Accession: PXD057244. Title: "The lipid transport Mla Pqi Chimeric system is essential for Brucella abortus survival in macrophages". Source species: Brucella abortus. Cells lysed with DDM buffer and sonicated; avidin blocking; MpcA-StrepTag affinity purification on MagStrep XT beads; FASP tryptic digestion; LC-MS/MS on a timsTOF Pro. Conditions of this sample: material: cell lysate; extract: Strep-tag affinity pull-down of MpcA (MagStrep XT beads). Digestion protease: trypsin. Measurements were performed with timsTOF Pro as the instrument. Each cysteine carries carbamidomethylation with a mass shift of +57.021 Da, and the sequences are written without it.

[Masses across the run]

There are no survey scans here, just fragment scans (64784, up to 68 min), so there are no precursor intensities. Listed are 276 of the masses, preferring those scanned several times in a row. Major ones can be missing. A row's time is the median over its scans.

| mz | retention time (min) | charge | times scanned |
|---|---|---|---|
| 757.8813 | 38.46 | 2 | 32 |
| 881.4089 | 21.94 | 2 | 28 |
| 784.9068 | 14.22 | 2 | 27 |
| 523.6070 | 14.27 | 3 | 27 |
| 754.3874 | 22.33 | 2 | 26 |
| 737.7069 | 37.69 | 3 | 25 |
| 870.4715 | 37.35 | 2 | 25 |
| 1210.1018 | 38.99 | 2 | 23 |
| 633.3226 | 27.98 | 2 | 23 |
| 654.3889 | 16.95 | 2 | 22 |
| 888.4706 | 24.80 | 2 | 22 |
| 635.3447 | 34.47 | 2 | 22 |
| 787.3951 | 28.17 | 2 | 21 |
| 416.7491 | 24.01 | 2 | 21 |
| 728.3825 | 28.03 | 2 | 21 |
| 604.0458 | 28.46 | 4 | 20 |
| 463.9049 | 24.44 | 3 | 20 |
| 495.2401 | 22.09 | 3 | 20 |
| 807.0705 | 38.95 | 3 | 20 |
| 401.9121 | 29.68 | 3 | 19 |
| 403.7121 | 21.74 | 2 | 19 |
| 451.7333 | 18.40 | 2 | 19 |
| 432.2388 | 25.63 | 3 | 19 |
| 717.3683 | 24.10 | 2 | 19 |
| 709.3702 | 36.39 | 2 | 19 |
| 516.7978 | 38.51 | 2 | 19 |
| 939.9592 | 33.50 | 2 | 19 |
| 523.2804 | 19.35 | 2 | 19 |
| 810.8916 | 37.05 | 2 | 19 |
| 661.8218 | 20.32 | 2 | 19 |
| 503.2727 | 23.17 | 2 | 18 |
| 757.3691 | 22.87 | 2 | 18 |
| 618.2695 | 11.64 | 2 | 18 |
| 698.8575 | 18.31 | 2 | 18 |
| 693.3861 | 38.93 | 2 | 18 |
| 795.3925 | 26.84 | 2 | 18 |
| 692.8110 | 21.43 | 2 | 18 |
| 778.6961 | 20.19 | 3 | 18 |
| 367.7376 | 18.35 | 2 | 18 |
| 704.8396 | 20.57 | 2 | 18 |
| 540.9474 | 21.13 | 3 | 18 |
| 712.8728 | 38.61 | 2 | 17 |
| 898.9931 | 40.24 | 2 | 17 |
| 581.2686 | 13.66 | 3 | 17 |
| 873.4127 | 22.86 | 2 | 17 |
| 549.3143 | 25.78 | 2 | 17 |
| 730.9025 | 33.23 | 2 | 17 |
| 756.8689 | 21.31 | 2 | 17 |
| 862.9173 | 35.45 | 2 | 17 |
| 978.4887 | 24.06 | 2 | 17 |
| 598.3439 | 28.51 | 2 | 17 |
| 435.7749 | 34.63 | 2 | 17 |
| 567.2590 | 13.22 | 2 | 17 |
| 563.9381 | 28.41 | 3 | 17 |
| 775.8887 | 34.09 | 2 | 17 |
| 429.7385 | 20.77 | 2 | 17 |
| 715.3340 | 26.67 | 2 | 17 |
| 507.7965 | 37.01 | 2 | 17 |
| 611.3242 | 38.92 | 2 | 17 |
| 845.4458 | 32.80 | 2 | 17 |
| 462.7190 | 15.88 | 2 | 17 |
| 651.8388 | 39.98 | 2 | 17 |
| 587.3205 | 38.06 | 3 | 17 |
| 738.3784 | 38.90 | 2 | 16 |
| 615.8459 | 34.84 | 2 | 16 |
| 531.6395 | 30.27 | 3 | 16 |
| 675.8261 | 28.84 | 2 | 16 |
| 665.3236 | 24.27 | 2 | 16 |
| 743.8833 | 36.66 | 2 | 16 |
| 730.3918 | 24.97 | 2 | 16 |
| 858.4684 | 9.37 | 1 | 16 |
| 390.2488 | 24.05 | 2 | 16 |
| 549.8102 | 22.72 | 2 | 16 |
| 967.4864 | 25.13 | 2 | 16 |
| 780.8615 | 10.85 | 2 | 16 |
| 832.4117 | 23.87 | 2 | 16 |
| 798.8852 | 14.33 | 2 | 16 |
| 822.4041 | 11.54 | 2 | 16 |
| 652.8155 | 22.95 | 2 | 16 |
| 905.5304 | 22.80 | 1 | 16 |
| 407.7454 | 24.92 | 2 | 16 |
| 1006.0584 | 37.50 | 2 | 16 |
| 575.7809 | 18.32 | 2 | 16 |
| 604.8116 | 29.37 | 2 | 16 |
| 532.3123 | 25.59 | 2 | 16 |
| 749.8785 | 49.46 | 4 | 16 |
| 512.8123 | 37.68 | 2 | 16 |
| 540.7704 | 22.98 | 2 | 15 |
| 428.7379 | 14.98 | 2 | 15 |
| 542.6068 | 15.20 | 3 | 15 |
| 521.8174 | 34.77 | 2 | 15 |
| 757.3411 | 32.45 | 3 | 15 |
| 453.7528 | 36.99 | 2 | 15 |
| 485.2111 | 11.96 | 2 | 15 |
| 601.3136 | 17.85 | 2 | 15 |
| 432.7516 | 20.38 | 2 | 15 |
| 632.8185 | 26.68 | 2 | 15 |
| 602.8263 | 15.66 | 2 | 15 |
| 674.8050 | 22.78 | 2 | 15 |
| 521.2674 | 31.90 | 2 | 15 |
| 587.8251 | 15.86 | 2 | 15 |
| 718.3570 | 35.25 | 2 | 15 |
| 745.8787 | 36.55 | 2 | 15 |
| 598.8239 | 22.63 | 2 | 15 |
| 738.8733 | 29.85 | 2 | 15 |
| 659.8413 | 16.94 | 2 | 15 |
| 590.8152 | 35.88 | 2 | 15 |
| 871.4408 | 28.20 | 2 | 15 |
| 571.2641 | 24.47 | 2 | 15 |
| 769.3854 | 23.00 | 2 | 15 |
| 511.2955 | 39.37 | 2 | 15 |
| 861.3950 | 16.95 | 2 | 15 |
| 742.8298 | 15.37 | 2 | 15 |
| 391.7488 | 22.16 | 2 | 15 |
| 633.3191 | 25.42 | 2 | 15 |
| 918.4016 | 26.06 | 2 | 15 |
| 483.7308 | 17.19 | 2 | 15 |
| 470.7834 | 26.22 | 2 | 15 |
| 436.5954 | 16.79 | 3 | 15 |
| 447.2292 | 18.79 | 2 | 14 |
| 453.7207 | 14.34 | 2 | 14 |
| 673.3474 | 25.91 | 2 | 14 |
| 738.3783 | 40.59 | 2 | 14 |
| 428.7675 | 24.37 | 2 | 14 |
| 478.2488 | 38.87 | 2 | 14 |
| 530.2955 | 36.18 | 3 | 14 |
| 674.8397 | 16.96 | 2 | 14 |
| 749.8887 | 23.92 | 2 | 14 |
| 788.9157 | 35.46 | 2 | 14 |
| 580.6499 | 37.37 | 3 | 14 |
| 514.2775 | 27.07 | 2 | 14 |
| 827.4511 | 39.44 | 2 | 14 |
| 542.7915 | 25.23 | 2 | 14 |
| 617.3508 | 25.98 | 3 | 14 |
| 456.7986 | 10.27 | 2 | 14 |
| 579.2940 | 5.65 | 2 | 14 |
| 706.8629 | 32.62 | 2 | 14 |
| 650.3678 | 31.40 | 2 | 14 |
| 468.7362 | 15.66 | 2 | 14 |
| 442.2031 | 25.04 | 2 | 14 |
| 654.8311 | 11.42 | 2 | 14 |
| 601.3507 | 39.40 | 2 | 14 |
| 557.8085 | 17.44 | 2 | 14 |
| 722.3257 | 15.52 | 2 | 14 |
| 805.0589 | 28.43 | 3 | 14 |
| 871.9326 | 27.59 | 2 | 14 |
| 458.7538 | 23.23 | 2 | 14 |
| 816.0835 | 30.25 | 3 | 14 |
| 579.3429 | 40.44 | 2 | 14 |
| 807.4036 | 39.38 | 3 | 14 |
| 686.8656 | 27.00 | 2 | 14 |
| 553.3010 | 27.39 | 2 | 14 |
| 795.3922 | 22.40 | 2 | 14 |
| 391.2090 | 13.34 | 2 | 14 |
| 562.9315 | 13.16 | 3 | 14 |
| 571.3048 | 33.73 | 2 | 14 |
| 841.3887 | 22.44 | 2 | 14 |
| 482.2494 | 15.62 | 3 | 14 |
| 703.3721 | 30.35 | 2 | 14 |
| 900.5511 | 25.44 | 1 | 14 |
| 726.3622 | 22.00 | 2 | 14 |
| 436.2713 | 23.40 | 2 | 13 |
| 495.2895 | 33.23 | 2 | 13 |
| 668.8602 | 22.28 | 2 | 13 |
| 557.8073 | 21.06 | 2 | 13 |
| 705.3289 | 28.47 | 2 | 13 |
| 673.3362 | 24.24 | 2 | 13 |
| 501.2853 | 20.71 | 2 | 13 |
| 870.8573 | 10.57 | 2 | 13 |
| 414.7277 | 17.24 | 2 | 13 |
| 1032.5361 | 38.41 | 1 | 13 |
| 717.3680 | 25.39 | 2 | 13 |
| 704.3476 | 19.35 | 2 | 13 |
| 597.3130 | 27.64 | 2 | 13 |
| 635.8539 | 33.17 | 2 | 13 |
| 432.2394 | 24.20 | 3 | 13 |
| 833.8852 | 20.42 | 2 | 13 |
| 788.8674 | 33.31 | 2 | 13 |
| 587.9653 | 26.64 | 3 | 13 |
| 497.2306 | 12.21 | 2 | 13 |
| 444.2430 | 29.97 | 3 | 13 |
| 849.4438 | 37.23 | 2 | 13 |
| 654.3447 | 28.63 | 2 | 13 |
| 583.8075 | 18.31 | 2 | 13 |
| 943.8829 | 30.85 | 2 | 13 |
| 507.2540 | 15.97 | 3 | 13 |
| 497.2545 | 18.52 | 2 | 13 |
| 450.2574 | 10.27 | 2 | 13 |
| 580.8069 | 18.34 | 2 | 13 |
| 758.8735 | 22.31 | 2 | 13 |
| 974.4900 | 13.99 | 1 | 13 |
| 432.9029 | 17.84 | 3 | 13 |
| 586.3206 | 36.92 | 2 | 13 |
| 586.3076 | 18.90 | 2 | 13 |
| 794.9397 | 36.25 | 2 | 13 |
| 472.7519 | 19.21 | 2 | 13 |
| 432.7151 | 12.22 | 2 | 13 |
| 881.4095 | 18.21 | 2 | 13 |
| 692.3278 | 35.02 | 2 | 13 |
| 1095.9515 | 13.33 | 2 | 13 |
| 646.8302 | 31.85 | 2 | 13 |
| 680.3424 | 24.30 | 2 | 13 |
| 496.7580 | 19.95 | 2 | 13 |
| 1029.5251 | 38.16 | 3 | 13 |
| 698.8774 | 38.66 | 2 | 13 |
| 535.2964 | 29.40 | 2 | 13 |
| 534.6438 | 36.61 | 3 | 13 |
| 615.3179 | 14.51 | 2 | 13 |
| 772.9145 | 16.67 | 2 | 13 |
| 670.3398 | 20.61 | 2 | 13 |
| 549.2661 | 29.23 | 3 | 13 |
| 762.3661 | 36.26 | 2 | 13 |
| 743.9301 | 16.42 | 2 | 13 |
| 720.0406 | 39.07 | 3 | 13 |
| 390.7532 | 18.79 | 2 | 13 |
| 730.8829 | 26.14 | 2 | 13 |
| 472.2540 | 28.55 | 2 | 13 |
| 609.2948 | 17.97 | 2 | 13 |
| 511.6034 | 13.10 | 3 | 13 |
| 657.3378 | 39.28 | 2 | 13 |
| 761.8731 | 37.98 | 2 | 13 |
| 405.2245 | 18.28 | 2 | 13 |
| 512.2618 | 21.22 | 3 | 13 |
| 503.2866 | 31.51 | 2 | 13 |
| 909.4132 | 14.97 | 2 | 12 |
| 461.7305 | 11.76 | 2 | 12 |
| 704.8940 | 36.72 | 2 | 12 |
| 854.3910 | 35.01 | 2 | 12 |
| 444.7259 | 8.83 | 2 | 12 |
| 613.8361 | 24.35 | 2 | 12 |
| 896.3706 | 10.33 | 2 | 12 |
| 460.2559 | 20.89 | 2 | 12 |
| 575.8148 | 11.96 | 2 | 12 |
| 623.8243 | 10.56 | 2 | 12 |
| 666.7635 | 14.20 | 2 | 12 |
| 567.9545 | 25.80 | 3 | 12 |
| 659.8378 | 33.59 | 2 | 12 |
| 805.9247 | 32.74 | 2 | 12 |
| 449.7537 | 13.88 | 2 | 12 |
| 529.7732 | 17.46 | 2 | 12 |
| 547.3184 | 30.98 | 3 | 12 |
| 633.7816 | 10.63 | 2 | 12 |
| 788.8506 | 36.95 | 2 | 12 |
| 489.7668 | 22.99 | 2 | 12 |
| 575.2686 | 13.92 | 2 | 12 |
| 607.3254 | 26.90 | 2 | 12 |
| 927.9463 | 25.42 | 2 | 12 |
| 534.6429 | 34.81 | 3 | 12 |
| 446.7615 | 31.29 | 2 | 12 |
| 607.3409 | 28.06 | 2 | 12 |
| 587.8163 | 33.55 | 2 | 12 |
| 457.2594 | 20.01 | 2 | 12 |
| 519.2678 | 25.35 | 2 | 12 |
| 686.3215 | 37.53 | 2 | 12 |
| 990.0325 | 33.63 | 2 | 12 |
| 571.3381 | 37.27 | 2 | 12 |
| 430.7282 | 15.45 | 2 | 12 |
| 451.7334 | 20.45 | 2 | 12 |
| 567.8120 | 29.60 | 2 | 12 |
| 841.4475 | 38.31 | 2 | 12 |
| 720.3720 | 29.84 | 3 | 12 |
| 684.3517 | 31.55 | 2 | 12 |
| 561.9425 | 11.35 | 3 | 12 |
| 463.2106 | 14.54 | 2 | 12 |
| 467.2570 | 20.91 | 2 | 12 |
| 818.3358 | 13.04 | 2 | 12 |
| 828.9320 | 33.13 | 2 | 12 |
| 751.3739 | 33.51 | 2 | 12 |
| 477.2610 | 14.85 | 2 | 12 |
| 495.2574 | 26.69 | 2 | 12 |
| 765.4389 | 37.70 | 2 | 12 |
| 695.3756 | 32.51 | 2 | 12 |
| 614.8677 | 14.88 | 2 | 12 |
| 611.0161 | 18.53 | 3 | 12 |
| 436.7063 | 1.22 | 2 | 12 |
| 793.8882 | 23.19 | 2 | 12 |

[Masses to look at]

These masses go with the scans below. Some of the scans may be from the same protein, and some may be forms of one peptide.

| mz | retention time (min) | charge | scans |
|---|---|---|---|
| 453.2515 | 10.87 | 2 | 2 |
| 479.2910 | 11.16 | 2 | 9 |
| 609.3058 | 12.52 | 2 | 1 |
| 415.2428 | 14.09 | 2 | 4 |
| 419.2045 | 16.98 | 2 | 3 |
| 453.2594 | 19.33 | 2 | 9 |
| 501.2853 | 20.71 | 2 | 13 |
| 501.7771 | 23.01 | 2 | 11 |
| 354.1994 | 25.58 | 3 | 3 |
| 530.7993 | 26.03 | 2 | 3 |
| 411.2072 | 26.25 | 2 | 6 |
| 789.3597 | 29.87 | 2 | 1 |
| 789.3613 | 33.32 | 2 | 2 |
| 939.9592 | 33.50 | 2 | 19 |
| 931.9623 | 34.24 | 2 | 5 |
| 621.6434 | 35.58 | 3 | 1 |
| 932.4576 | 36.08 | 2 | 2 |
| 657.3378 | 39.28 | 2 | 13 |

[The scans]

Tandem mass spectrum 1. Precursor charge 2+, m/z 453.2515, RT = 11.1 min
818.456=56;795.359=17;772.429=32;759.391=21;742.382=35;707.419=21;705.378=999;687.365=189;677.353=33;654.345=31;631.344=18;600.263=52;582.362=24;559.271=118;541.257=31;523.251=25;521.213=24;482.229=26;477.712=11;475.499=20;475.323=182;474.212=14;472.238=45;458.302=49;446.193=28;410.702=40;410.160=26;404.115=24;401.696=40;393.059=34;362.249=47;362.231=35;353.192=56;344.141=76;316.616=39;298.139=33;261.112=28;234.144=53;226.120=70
Putative IDs:
* SIDDLKSK - 98%
From: Alkyl hydroperoxide reductase AhpD (ahpD, Q578J2)
Peak labels:
- y6, 705.378
- y6-18, 687.365
- y4, 475.323
- y6^2, 353.192
- y7, 818.456
- y2, 234.144
- int(DDLK), 472.238
- b3-18, 298.139
- b6-18, 654.345
- b7, 759.391

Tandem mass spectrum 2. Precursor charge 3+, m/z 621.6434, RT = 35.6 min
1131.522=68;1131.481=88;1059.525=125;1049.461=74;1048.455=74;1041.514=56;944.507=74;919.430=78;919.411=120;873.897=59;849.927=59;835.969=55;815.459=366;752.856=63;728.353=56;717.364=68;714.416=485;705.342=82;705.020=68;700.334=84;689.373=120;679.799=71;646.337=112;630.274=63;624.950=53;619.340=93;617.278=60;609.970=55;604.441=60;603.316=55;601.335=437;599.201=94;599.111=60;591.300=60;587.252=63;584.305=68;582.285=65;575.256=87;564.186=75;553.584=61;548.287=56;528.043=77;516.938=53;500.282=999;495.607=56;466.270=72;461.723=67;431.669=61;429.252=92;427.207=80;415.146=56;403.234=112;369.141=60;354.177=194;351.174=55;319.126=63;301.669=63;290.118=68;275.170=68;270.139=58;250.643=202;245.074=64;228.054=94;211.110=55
Putative IDs:
* LNLSSMASDETLTPQQK - 99%
From: Alkyl hydroperoxide reductase AhpD (ahpD, Q578J2)
Peak labels:
- y4, 500.282
- y6, 714.416
- y5, 601.335
- y7, 815.459
- y4^2, 250.643
- int(PQQ), 354.177
- y9, 1059.525
- b9, 919.411
- y3, 403.234
- b11-18, 1131.481
- b7-17, 700.334
- y8, 944.507
- b10, 1048.455
- b10 M+1, 1049.461
- int(SMA), 290.118
- y5-17, 584.305
- b7, 717.364
- y2, 275.170
- y14-18^2, 752.856
- y9-18, 1041.514
- b2-17, 211.110

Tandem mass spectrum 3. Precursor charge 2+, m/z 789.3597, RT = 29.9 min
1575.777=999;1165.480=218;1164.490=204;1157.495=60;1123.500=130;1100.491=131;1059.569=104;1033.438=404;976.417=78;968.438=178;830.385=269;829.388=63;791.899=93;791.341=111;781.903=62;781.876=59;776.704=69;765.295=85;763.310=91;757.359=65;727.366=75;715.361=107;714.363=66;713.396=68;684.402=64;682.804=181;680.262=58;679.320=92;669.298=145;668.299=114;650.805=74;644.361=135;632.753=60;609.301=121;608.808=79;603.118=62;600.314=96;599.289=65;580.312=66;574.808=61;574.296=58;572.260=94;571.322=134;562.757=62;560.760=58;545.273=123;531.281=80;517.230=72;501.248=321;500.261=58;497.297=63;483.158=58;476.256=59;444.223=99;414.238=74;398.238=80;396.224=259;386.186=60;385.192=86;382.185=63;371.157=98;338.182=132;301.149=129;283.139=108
Putative IDs:
* AAASIMGM(ox)N(deam)NVYYR - 90%
* AAASIMGM(ox)NN(deam)VYYR - 10%
From: Alkyl hydroperoxide reductase AhpD (ahpD, Q578J2)
Peak labels, taking the likeliest candidate:
- y8, 1033.438
- y3, 501.248
- b5-18, 396.224
- y9, 1164.490
- y11^2, 682.804
- y2, 338.182
- y9-64, 1100.491
- b4, 301.149
- b6, 545.273
- b4-18, 283.139
- y4, 600.314
- y7, 976.417
- b5, 414.238
- y11-64^2, 650.805
- y8^2, 517.230
- y5, 714.363
- precursor-64^2, 757.359
- y6, 829.388

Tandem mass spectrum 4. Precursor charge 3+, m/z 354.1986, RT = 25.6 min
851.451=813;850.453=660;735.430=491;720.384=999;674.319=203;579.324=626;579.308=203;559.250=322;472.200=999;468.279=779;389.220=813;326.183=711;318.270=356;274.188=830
Putative IDs:
* IPDFAKDVR - 90%
From: Alkyl hydroperoxide reductase AhpD (ahpD, Q578J2)
Peak labels:
- y2, 274.188
- y3, 389.220
- y7, 850.453
- int(PDFAKD), 674.319

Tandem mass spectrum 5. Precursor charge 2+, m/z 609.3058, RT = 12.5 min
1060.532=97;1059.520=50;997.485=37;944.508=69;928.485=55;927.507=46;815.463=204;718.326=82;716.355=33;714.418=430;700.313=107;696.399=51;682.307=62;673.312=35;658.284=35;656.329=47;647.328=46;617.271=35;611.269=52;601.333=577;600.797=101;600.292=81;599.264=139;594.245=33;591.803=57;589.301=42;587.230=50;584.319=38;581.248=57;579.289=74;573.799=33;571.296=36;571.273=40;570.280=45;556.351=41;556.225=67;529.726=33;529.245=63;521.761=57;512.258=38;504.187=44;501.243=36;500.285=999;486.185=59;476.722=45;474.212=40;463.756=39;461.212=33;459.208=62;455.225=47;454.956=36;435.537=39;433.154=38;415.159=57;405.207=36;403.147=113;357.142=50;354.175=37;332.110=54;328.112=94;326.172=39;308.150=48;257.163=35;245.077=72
Compared with scan 2, the neutral mass is about 645.31 Da lighter. Recurring here: that scan's y4, y5, y6, y7, y8 and y9. Moved by the same mass: scan 2's b10 to 403.147 (b4 here).
Putative IDs:
* ASDETLTPQQK - 99%
From: Alkyl hydroperoxide reductase AhpD (ahpD, Q578J2)
Peak labels:
- y4, 500.285
- y5, 601.333
- y6, 714.418
- y7, 815.463
- b6-18, 599.264
- b4, 403.147
- b7-18, 700.313
- precursor-17^2, 600.797
- b7, 718.326
- precursor-18^2, 600.292
- int(DE), 245.077
- y8, 944.508
- int(DETL), 459.208
- b5-18, 486.185
- y9-17^2, 521.761
- int(SDE), 332.110
- y6-18, 696.399
- y9, 1059.520
- int(TPQQ), 455.225
- b5, 504.187
- y8-18^2, 463.756
- int(SDET), 433.154
- int(PQQ), 354.175
- y2-18, 257.163
- b6, 617.271

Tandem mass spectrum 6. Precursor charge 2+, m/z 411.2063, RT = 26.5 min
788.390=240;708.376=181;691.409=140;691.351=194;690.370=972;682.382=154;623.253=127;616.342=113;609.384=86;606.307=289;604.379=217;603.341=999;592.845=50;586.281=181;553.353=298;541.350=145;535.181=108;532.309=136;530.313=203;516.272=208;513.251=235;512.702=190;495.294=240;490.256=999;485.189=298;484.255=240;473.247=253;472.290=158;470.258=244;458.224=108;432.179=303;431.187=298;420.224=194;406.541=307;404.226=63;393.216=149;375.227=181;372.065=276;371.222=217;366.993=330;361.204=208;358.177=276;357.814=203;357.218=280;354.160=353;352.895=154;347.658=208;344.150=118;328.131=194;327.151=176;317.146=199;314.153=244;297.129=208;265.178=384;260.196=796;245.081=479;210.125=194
Putative IDs:
* MSIDDLK - 99%
From: Alkyl hydroperoxide reductase AhpD (ahpD, Q578J2)
Peak labels:
- y4, 490.256
- y5, 603.341
- y6, 690.370
- y2, 260.196
- y3-18, 357.218
- b3-18, 314.153
- y3, 375.227
- int(IDD), 344.150

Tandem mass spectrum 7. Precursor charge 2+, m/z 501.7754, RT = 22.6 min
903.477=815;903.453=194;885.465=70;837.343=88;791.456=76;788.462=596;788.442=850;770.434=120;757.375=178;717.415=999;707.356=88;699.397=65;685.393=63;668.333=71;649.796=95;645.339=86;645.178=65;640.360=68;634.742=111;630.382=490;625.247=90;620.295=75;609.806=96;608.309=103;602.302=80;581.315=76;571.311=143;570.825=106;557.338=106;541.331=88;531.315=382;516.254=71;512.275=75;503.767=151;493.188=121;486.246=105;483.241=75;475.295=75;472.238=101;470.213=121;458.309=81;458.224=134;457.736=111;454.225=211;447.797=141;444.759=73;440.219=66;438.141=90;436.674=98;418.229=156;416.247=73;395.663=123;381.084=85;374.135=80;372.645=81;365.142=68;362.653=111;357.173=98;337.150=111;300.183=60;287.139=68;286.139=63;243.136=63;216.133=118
Putative IDs:
* VDASVIQ(deam)AAK - 95%
From: Alkyl hydroperoxide reductase AhpD (ahpD, Q578J2)
Peak labels:
- y7, 717.415
- y8, 788.442
- y9, 903.477
- y6, 630.382
- y5, 531.315
- b5-18, 454.225
- y4, 418.229
- y8-18, 770.434
- b5, 472.238
- y9-18, 885.465
- y7-18, 699.397
- b3, 286.139

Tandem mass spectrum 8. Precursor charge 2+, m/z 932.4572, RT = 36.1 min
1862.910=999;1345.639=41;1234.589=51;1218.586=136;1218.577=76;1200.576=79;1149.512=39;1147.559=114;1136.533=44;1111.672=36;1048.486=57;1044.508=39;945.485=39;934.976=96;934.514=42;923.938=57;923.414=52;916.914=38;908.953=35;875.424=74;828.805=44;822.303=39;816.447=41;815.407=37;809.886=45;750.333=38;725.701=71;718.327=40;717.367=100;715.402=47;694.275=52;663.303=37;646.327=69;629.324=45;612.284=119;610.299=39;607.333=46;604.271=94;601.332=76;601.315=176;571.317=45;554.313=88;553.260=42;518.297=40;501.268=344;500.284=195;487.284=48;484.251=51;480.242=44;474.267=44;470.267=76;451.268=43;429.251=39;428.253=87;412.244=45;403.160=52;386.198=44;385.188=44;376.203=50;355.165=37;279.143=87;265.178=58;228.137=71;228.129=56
Against scan 2, this peptide measures about 0.99 Da heavier. Shared peaks include that scan's b7. Moved by the same mass: that scan's y4 to 501.268, y6 to 715.402, y7 to 816.447, y8 to 945.485.
Putative IDs:
* LNLSSMASDETLTPQQ(deam)K - 50%
* LNLSSMASDETLTPQ(deam)QK - 25%
From: Alkyl hydroperoxide reductase AhpD (ahpD, Q578J2), if the peptide is right
Peak labels, taking the likeliest candidate:
- y4, 501.268
- y11, 1218.586
- y10, 1147.559
- b7, 717.367
- b4, 428.253
- y11-18, 1200.576
- b2, 228.137
- b6, 646.327
- precursor-17^2, 923.938
- y6, 715.402
- y15-18^2, 809.886
- y7, 816.447
- b13-18, 1345.639
- y8, 945.485
- b11, 1149.512
- int(PQQ(deam)), 355.165

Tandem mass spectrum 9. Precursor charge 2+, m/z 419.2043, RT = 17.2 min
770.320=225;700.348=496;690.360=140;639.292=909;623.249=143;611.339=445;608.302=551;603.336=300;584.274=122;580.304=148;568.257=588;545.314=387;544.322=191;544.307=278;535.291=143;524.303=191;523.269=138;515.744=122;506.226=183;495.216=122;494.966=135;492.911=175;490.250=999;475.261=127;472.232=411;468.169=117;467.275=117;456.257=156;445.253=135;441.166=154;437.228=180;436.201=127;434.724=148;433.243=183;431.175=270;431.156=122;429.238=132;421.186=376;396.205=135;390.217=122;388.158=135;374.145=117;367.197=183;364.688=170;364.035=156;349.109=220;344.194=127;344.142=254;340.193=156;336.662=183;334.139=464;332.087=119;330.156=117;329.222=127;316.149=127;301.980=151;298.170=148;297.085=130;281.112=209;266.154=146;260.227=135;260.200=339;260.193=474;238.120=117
Compared with scan 6, this peptide measures about 16.00 Da heavier. Shared peaks include that scan's y2, y4, y5 and y6.
Putative IDs:
* M(ox)SIDDLK - 90%
From: Alkyl hydroperoxide reductase AhpD (ahpD, Q578J2)
Peak labels:
- y4, 490.250
- y4-18, 472.232
- y2, 260.200
- y5, 603.336
- y6, 690.360

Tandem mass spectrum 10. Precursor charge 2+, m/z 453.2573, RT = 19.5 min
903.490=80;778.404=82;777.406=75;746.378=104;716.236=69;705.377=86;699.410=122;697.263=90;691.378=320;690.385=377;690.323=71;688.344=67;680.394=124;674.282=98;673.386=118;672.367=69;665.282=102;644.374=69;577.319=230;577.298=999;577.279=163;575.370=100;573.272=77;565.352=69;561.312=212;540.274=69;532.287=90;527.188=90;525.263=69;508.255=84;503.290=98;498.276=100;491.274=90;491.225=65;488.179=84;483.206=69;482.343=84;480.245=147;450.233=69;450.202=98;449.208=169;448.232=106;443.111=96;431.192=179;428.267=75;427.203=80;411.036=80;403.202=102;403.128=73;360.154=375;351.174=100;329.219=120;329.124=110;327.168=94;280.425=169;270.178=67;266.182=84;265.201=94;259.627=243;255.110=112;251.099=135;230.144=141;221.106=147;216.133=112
Putative IDs:
* SKIPDFAK - 90%
From: Alkyl hydroperoxide reductase AhpD (ahpD, Q578J2)
Peak labels:
- y5, 577.298
- y6, 690.385
- int(PDF), 360.154
- int(PDFA), 431.192
- y4, 480.245
- b3, 329.219
- b2, 216.133
- y6-18, 672.367

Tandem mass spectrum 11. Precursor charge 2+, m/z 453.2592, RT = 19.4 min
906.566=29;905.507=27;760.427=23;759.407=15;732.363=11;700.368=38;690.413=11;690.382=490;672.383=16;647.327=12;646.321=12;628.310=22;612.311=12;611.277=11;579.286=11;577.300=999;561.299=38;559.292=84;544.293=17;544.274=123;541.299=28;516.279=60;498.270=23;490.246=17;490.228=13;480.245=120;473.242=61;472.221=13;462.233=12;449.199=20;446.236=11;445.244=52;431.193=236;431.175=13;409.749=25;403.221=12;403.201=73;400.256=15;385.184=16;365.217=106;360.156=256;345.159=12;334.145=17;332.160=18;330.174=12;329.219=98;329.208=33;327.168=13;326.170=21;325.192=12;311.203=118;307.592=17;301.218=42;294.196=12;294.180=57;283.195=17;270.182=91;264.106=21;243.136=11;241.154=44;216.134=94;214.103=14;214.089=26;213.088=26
The same precursor as scan 10 and at about the same time. Shared peaks include that scan's b2, b3, y4, y5 and y6.
Putative IDs:
* SKIPDFAK - 99%
From: Alkyl hydroperoxide reductase AhpD (ahpD, Q578J2)
Peak labels:
- y5, 577.300
- y6, 690.382
- int(PDF), 360.156
- int(PDFA), 431.193
- y4, 480.245
- b3-18, 311.203
- y3, 365.217
- b3, 329.219
- b2, 216.134
- y5-18, 559.292
- int(IPDF), 473.242
- a3, 301.218
- b5, 541.299
- precursor, 905.507
- int(PD), 213.088
- y7^2, 409.749
- int(IPD), 326.170
- y6-18, 672.383
- b7, 759.407
- y4-18, 462.233

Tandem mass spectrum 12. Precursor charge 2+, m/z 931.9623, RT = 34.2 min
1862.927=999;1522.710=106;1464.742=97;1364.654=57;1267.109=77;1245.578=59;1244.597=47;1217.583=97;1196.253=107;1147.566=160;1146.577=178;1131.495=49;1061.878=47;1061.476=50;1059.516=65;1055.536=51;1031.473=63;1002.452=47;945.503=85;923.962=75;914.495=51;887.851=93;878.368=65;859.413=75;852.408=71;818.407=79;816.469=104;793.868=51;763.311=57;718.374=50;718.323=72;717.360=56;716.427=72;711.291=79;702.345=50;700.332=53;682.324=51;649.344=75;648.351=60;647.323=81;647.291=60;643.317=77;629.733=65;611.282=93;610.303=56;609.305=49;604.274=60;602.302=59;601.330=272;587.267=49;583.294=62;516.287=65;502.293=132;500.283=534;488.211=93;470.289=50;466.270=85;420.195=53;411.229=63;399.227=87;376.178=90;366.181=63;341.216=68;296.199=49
Same neutral mass as scan 2, at another charge. The peaks in common include that scan's b7, y4, y5 and y9.
Putative IDs:
* LNLSSMASDETLTPQQK - 90%
From: Alkyl hydroperoxide reductase AhpD (ahpD, Q578J2)
Peak labels:
- precursor, 1862.927
- y4, 500.283
- y5, 601.330
- y10, 1146.577
- y14, 1522.710
- y11, 1217.583
- y15^2, 818.407
- b3, 341.216
- y9, 1059.516
- b4-17, 411.229
- b12-17, 1245.578
- b7, 717.360
- b7-17, 700.332
- y11^2, 609.305
- b11-18, 1131.495
- b12-18, 1244.597

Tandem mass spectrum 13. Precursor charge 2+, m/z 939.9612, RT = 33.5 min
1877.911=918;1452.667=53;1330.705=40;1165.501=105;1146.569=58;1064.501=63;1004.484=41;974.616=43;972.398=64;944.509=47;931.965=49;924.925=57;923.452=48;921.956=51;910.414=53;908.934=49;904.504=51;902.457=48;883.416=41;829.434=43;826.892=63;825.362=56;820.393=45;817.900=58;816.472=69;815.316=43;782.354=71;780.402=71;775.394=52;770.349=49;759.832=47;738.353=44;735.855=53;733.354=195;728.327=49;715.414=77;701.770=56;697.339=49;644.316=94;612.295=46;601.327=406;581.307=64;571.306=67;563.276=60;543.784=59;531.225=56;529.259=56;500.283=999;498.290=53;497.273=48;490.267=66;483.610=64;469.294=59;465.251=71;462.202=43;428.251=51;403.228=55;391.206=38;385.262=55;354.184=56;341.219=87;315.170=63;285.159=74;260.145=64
Compared with scan 12, this peptide measures about 16.00 Da heavier. Shared peaks include that scan's b3, y4, y5 and y10. Shifted by that mass: that scan's b7 to 733.354.
Putative IDs:
* LNLSSM(ox)ASDETLTPQQK - 99%
From: Alkyl hydroperoxide reductase AhpD (ahpD, Q578J2)
Peak labels:
- y4, 500.283
- y5, 601.327
- b7, 733.354
- b11, 1165.501
- b6-18, 644.316
- b3, 341.219
- y10, 1146.569
- y3, 403.228
- b4, 428.251
- b5-18, 497.273
- y8, 944.509
- b8, 820.393
- y16^2, 883.416

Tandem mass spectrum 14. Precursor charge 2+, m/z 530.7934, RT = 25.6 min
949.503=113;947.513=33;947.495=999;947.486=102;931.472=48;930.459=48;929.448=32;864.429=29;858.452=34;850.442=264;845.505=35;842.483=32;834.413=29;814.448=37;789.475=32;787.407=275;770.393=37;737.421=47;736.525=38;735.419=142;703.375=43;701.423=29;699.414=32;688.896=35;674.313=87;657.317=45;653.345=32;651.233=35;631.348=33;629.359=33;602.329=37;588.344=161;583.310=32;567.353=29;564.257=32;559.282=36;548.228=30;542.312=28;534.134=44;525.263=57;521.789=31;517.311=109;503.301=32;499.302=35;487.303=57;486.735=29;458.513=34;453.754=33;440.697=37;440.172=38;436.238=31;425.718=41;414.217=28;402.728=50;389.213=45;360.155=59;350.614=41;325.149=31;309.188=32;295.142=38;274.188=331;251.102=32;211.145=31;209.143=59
Same neutral mass as scan 4, in a different charge state and at about the same time. The peaks in common include scan 4's y2, y3 and y7.
Putative IDs:
* IPDFAKDVR - 99%
From: Alkyl hydroperoxide reductase AhpD (ahpD, Q578J2)
Peak labels:
- y8, 947.495
- y2, 274.188
- b7, 787.407
- y7, 850.442
- y5, 588.344
- y6, 735.419
- y4, 517.311
- int(PDFAKD), 674.313
- int(PDF), 360.155
- y8-17, 930.459
- y3, 389.213
- y7^2, 425.718
- y4-18, 499.302
- precursor-18^2, 521.789
- b2, 211.145

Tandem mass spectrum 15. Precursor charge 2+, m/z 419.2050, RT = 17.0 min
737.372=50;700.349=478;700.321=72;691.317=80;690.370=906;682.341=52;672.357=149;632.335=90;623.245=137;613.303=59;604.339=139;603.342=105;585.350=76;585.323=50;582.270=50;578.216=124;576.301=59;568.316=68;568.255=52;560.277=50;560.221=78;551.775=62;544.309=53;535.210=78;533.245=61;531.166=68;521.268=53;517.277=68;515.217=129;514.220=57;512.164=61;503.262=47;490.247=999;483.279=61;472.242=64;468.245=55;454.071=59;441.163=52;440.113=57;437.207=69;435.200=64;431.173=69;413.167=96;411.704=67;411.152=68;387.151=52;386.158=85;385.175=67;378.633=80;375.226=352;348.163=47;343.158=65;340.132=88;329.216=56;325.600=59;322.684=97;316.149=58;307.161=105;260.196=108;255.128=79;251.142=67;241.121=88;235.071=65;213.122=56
Same precursor as scan 9 and at about the same time. Recurring here: that scan's y2, y4, y5 and y6.
Putative IDs:
* M(ox)SIDDLK - 99%
From: Alkyl hydroperoxide reductase AhpD (ahpD, Q578J2)
Peak labels:
- y4, 490.247
- y6, 690.370
- y3, 375.226
- y6-18, 672.357
- b5, 578.216
- y2, 260.196
- y5, 603.342
- b2, 235.071
- y4-18, 472.242
- b5-64, 514.220
- y5-18, 585.323
- b3, 348.163

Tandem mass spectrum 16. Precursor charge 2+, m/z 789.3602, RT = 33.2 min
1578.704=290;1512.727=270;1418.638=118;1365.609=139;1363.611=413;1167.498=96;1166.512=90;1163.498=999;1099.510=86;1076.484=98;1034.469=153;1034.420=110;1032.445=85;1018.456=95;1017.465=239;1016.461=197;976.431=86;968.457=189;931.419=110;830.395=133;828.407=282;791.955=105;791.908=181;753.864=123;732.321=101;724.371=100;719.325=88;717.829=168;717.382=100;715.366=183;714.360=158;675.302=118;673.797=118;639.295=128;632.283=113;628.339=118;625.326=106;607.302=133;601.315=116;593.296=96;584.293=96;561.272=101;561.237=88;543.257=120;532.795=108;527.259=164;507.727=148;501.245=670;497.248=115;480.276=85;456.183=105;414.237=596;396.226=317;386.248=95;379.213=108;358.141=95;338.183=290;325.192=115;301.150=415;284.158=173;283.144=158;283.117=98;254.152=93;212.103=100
Putative IDs:
* AAASIM(ox)GMNNVYYR as its M+1 isotope - 65%
From: Alkyl hydroperoxide reductase AhpD (ahpD, Q578J2), if the peptide is right
Peak labels:
- y9, 1163.498
- y3, 501.245
- b5, 414.237
- b4, 301.150
- y11, 1363.611
- b5-18, 396.226
- y2, 338.183
- y6, 828.407
- y8 M+1, 1017.465
- y8, 1016.461
- y5 M+1, 715.366
- y12^2, 717.829
- b4-18, 283.144
- y5, 714.360
- b6-18, 543.257
- y11-17^2, 673.797
- b6, 561.272
- b11, 1076.484

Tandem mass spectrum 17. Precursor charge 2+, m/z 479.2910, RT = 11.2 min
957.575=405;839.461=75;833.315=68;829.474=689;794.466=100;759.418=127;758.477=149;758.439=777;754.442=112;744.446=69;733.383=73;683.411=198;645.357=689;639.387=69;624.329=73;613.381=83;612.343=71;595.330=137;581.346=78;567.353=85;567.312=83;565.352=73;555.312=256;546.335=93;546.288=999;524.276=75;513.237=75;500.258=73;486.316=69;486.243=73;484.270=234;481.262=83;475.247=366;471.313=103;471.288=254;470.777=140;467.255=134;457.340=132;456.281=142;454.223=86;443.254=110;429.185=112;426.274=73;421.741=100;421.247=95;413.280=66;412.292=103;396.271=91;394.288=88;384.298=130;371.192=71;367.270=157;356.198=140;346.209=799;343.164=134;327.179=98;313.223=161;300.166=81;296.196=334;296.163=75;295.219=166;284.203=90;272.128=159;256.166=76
Putative IDs:
* KALVAEAAGK - 99%
From: Alkyl hydroperoxide reductase AhpD (ahpD, Q578J2)
Peak labels:
- y6, 546.288
- y4, 346.209
- y8, 758.439
- y7, 645.357
- y9, 829.474
- precursor, 957.575
- y5, 475.247
- b3-17, 296.196
- b7, 683.411
- b3, 313.223
- precursor-17^2, 470.777
- int(AEAA), 343.164
- a4, 384.298
- b8, 754.442
- b4, 412.292
- int(VAEA), 371.192

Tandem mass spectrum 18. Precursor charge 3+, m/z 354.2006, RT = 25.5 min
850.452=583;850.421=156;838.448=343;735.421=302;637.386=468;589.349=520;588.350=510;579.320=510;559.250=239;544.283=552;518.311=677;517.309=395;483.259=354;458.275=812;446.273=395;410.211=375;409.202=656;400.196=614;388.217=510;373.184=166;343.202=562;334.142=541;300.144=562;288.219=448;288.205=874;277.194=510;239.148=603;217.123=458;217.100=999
Same neutral mass as scan 14, at another charge and at about the same time. Shared peaks include that scan's y4, y5, y6 and y7.
Putative IDs:
* IPDFAKDVR - 90%
From: Alkyl hydroperoxide reductase AhpD (ahpD, Q578J2)
Peak labels:
- y7, 850.452
- b5, 544.283
- y5, 588.350
- y4, 517.309
- y6, 735.421

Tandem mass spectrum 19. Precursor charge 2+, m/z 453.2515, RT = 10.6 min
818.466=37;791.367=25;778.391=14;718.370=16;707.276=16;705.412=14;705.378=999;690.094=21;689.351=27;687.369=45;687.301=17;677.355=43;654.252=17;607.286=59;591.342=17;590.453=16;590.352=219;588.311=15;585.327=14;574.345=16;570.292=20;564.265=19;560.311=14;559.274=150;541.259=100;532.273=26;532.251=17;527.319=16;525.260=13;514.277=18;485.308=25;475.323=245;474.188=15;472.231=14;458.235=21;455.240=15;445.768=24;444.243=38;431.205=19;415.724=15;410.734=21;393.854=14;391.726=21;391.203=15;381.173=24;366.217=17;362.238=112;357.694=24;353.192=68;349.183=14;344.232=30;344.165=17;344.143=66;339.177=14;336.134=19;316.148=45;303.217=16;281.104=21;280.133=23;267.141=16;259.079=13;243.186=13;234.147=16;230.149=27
The same precursor as scan 1 and at about the same time. The peaks in common include that scan's y2, y4, y6, y6^2 and y7.
Putative IDs:
* SIDDLKSK - 99%
From: Alkyl hydroperoxide reductase AhpD (ahpD, Q578J2)
Peak labels:
- y6, 705.378
- y4, 475.323
- y5, 590.352
- y3, 362.238
- y6^2, 353.192
- int(IDD), 344.143
- y6-18, 687.369
- b3, 316.148
- precursor-18^2, 444.243
- y7, 818.466
- y3-18, 344.232
- y2, 234.147

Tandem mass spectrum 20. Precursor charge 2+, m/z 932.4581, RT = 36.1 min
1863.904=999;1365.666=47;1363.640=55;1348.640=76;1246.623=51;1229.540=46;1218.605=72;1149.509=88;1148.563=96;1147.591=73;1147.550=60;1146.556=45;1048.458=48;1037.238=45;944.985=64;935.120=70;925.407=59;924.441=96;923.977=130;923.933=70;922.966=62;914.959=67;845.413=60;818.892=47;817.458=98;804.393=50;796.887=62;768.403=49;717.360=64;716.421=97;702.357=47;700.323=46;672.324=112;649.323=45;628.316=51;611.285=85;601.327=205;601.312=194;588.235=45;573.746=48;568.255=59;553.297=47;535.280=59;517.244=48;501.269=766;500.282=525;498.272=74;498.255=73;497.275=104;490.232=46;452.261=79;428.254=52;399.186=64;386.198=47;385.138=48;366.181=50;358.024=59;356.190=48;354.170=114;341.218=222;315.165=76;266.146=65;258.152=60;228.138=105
Putative IDs:
* LNLSSMASDETLTPQQK as its M+1 isotope - 60%
From: Alkyl hydroperoxide reductase AhpD (ahpD, Q578J2), if the peptide is right
Peak labels:
- y4, 500.282
- b3, 341.218
- y5, 601.327
- b5-18, 497.275
- b11, 1149.509
- int(NLS), 315.165
- y12, 1348.640
- b5-17, 498.255
- b7, 717.360
- y10 M+1, 1147.550
- b13, 1363.640
- b4, 428.254
- b6-18, 628.316
- b8, 804.393
- b10, 1048.458
- y10, 1146.556

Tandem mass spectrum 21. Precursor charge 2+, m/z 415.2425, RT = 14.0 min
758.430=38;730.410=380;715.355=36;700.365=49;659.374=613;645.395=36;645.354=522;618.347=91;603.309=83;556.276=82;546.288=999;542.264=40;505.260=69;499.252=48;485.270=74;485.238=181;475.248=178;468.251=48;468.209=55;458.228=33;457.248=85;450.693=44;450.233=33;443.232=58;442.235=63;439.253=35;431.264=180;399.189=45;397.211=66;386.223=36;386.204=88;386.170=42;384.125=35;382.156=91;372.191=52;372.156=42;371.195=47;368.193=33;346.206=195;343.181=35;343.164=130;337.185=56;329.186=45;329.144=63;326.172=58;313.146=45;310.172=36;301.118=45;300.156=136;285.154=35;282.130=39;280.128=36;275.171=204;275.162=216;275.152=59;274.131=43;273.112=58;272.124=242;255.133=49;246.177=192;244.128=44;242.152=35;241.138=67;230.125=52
Relative to scan 17, the neutral mass is about 128.10 Da lighter. Shared peaks include scan 17's y4, y5, y6, y7 and y8.
Putative IDs:
* ALVAEAAGK - 99%
From: Alkyl hydroperoxide reductase AhpD (ahpD, Q578J2)
Peak labels:
- y6, 546.288
- y7, 645.354
- int(AEA), 272.124
- y3, 275.171
- y4, 346.206
- y5, 475.248
- int(VAE), 300.156
- y5-18, 457.248
- int(EAAG), 329.144
- y4-17, 329.186
- y8, 758.430
- y5-17, 458.228

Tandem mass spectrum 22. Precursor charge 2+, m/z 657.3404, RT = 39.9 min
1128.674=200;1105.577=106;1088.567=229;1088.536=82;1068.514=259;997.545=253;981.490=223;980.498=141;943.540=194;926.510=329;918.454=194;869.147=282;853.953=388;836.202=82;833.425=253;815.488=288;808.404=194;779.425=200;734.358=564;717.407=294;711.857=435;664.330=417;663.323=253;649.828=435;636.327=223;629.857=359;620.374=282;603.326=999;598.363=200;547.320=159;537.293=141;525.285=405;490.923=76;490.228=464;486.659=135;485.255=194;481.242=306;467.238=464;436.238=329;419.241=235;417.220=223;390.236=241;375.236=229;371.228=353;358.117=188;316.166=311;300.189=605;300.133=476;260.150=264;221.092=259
Putative IDs:
* YGLFVACGIASR - 99%
From: Alkyl hydroperoxide reductase AhpD (ahpD, Q578J2)
Peak labels:
- y7, 734.358
- b3-18, 316.166
- b4, 481.242
- b2, 221.092
- y6, 663.323
- y8, 833.425
- y8^2, 417.220
- b9, 981.490
- y9, 980.498

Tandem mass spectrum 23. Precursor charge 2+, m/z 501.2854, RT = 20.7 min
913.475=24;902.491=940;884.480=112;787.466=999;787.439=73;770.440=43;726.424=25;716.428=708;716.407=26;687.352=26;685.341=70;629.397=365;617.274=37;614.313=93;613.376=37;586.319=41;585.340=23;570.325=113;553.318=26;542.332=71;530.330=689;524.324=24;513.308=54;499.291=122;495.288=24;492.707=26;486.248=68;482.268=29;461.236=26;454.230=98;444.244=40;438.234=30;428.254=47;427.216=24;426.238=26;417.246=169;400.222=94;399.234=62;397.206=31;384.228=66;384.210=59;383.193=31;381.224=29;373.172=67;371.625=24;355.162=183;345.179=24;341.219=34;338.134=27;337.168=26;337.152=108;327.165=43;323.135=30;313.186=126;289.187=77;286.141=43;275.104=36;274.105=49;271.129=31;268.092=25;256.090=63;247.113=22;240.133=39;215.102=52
Relative to scan 7, the neutral mass is about 0.98 Da lighter. Recurring here: that scan's b3. Shifted by that mass: scan 7's y4 to 417.246, y5 to 530.330, y6 to 629.397, y7 to 716.428, y8 to 787.466.
Putative IDs:
* VDASVIQAAK - 99%
From: Alkyl hydroperoxide reductase AhpD (ahpD, Q578J2)
Peak labels:
- y8, 787.466
- y9, 902.491
- y7, 716.428
- y5, 530.330
- y6, 629.397
- b4-18, 355.162
- y4, 417.246
- int(IQA), 313.186
- y9-18, 884.480
- b5-18, 454.230
- y4-17, 400.222
- y3, 289.187
- b4, 373.172
- y4-18, 399.234
- b2, 215.102
- int(DAS), 274.105
- y8-17, 770.440
- b3, 286.141
- int(VIQ), 341.219
- a4, 345.179

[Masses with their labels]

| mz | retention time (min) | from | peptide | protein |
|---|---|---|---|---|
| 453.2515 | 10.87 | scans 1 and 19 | SIDDLKSK | ahpD |
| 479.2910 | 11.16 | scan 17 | KALVAEAAGK | ahpD |
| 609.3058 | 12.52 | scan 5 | ASDETLTPQQK | ahpD |
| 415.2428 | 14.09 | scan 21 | ALVAEAAGK | ahpD |
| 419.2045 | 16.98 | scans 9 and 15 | M(ox)SIDDLK | ahpD |
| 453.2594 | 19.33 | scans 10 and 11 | SKIPDFAK | ahpD |
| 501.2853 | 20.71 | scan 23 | VDASVIQAAK | ahpD |
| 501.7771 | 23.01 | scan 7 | VDASVIQ(deam)AAK | ahpD |
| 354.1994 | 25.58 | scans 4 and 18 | IPDFAKDVR | ahpD |
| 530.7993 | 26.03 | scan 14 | IPDFAKDVR | ahpD |
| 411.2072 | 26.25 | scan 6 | MSIDDLK | ahpD |
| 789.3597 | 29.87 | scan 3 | AAASIMGM(ox)N(deam)NVYYR (site uncertain) | ahpD |
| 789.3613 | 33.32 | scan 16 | AAASIM(ox)GMNNVYYR as its M+1 isotope (uncertain) | ahpD, if the peptide is right |
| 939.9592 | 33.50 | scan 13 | LNLSSM(ox)ASDETLTPQQK | ahpD |
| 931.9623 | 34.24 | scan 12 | LNLSSMASDETLTPQQK | ahpD |
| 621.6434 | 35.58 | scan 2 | LNLSSMASDETLTPQQK | ahpD |
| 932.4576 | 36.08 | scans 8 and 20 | LNLSSMASDETLTPQQK as its M+1 isotope (uncertain) | ahpD, if the peptide is right |
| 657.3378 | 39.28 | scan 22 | YGLFVACGIASR | ahpD |

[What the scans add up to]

- Scans 1, 2, 3, 4, 5, 6, 7, 9, 10, 11, 12, 13, 14, 15, 17, 18, 19, 21, 22 and 23: 11 peptides of Alkyl hydroperoxide reductase AhpD (ahpD, Q578J2). These scans cover residues 1-47 and 53-86 of its 175 residues. Scans 8, 16 and 20 may belong here too.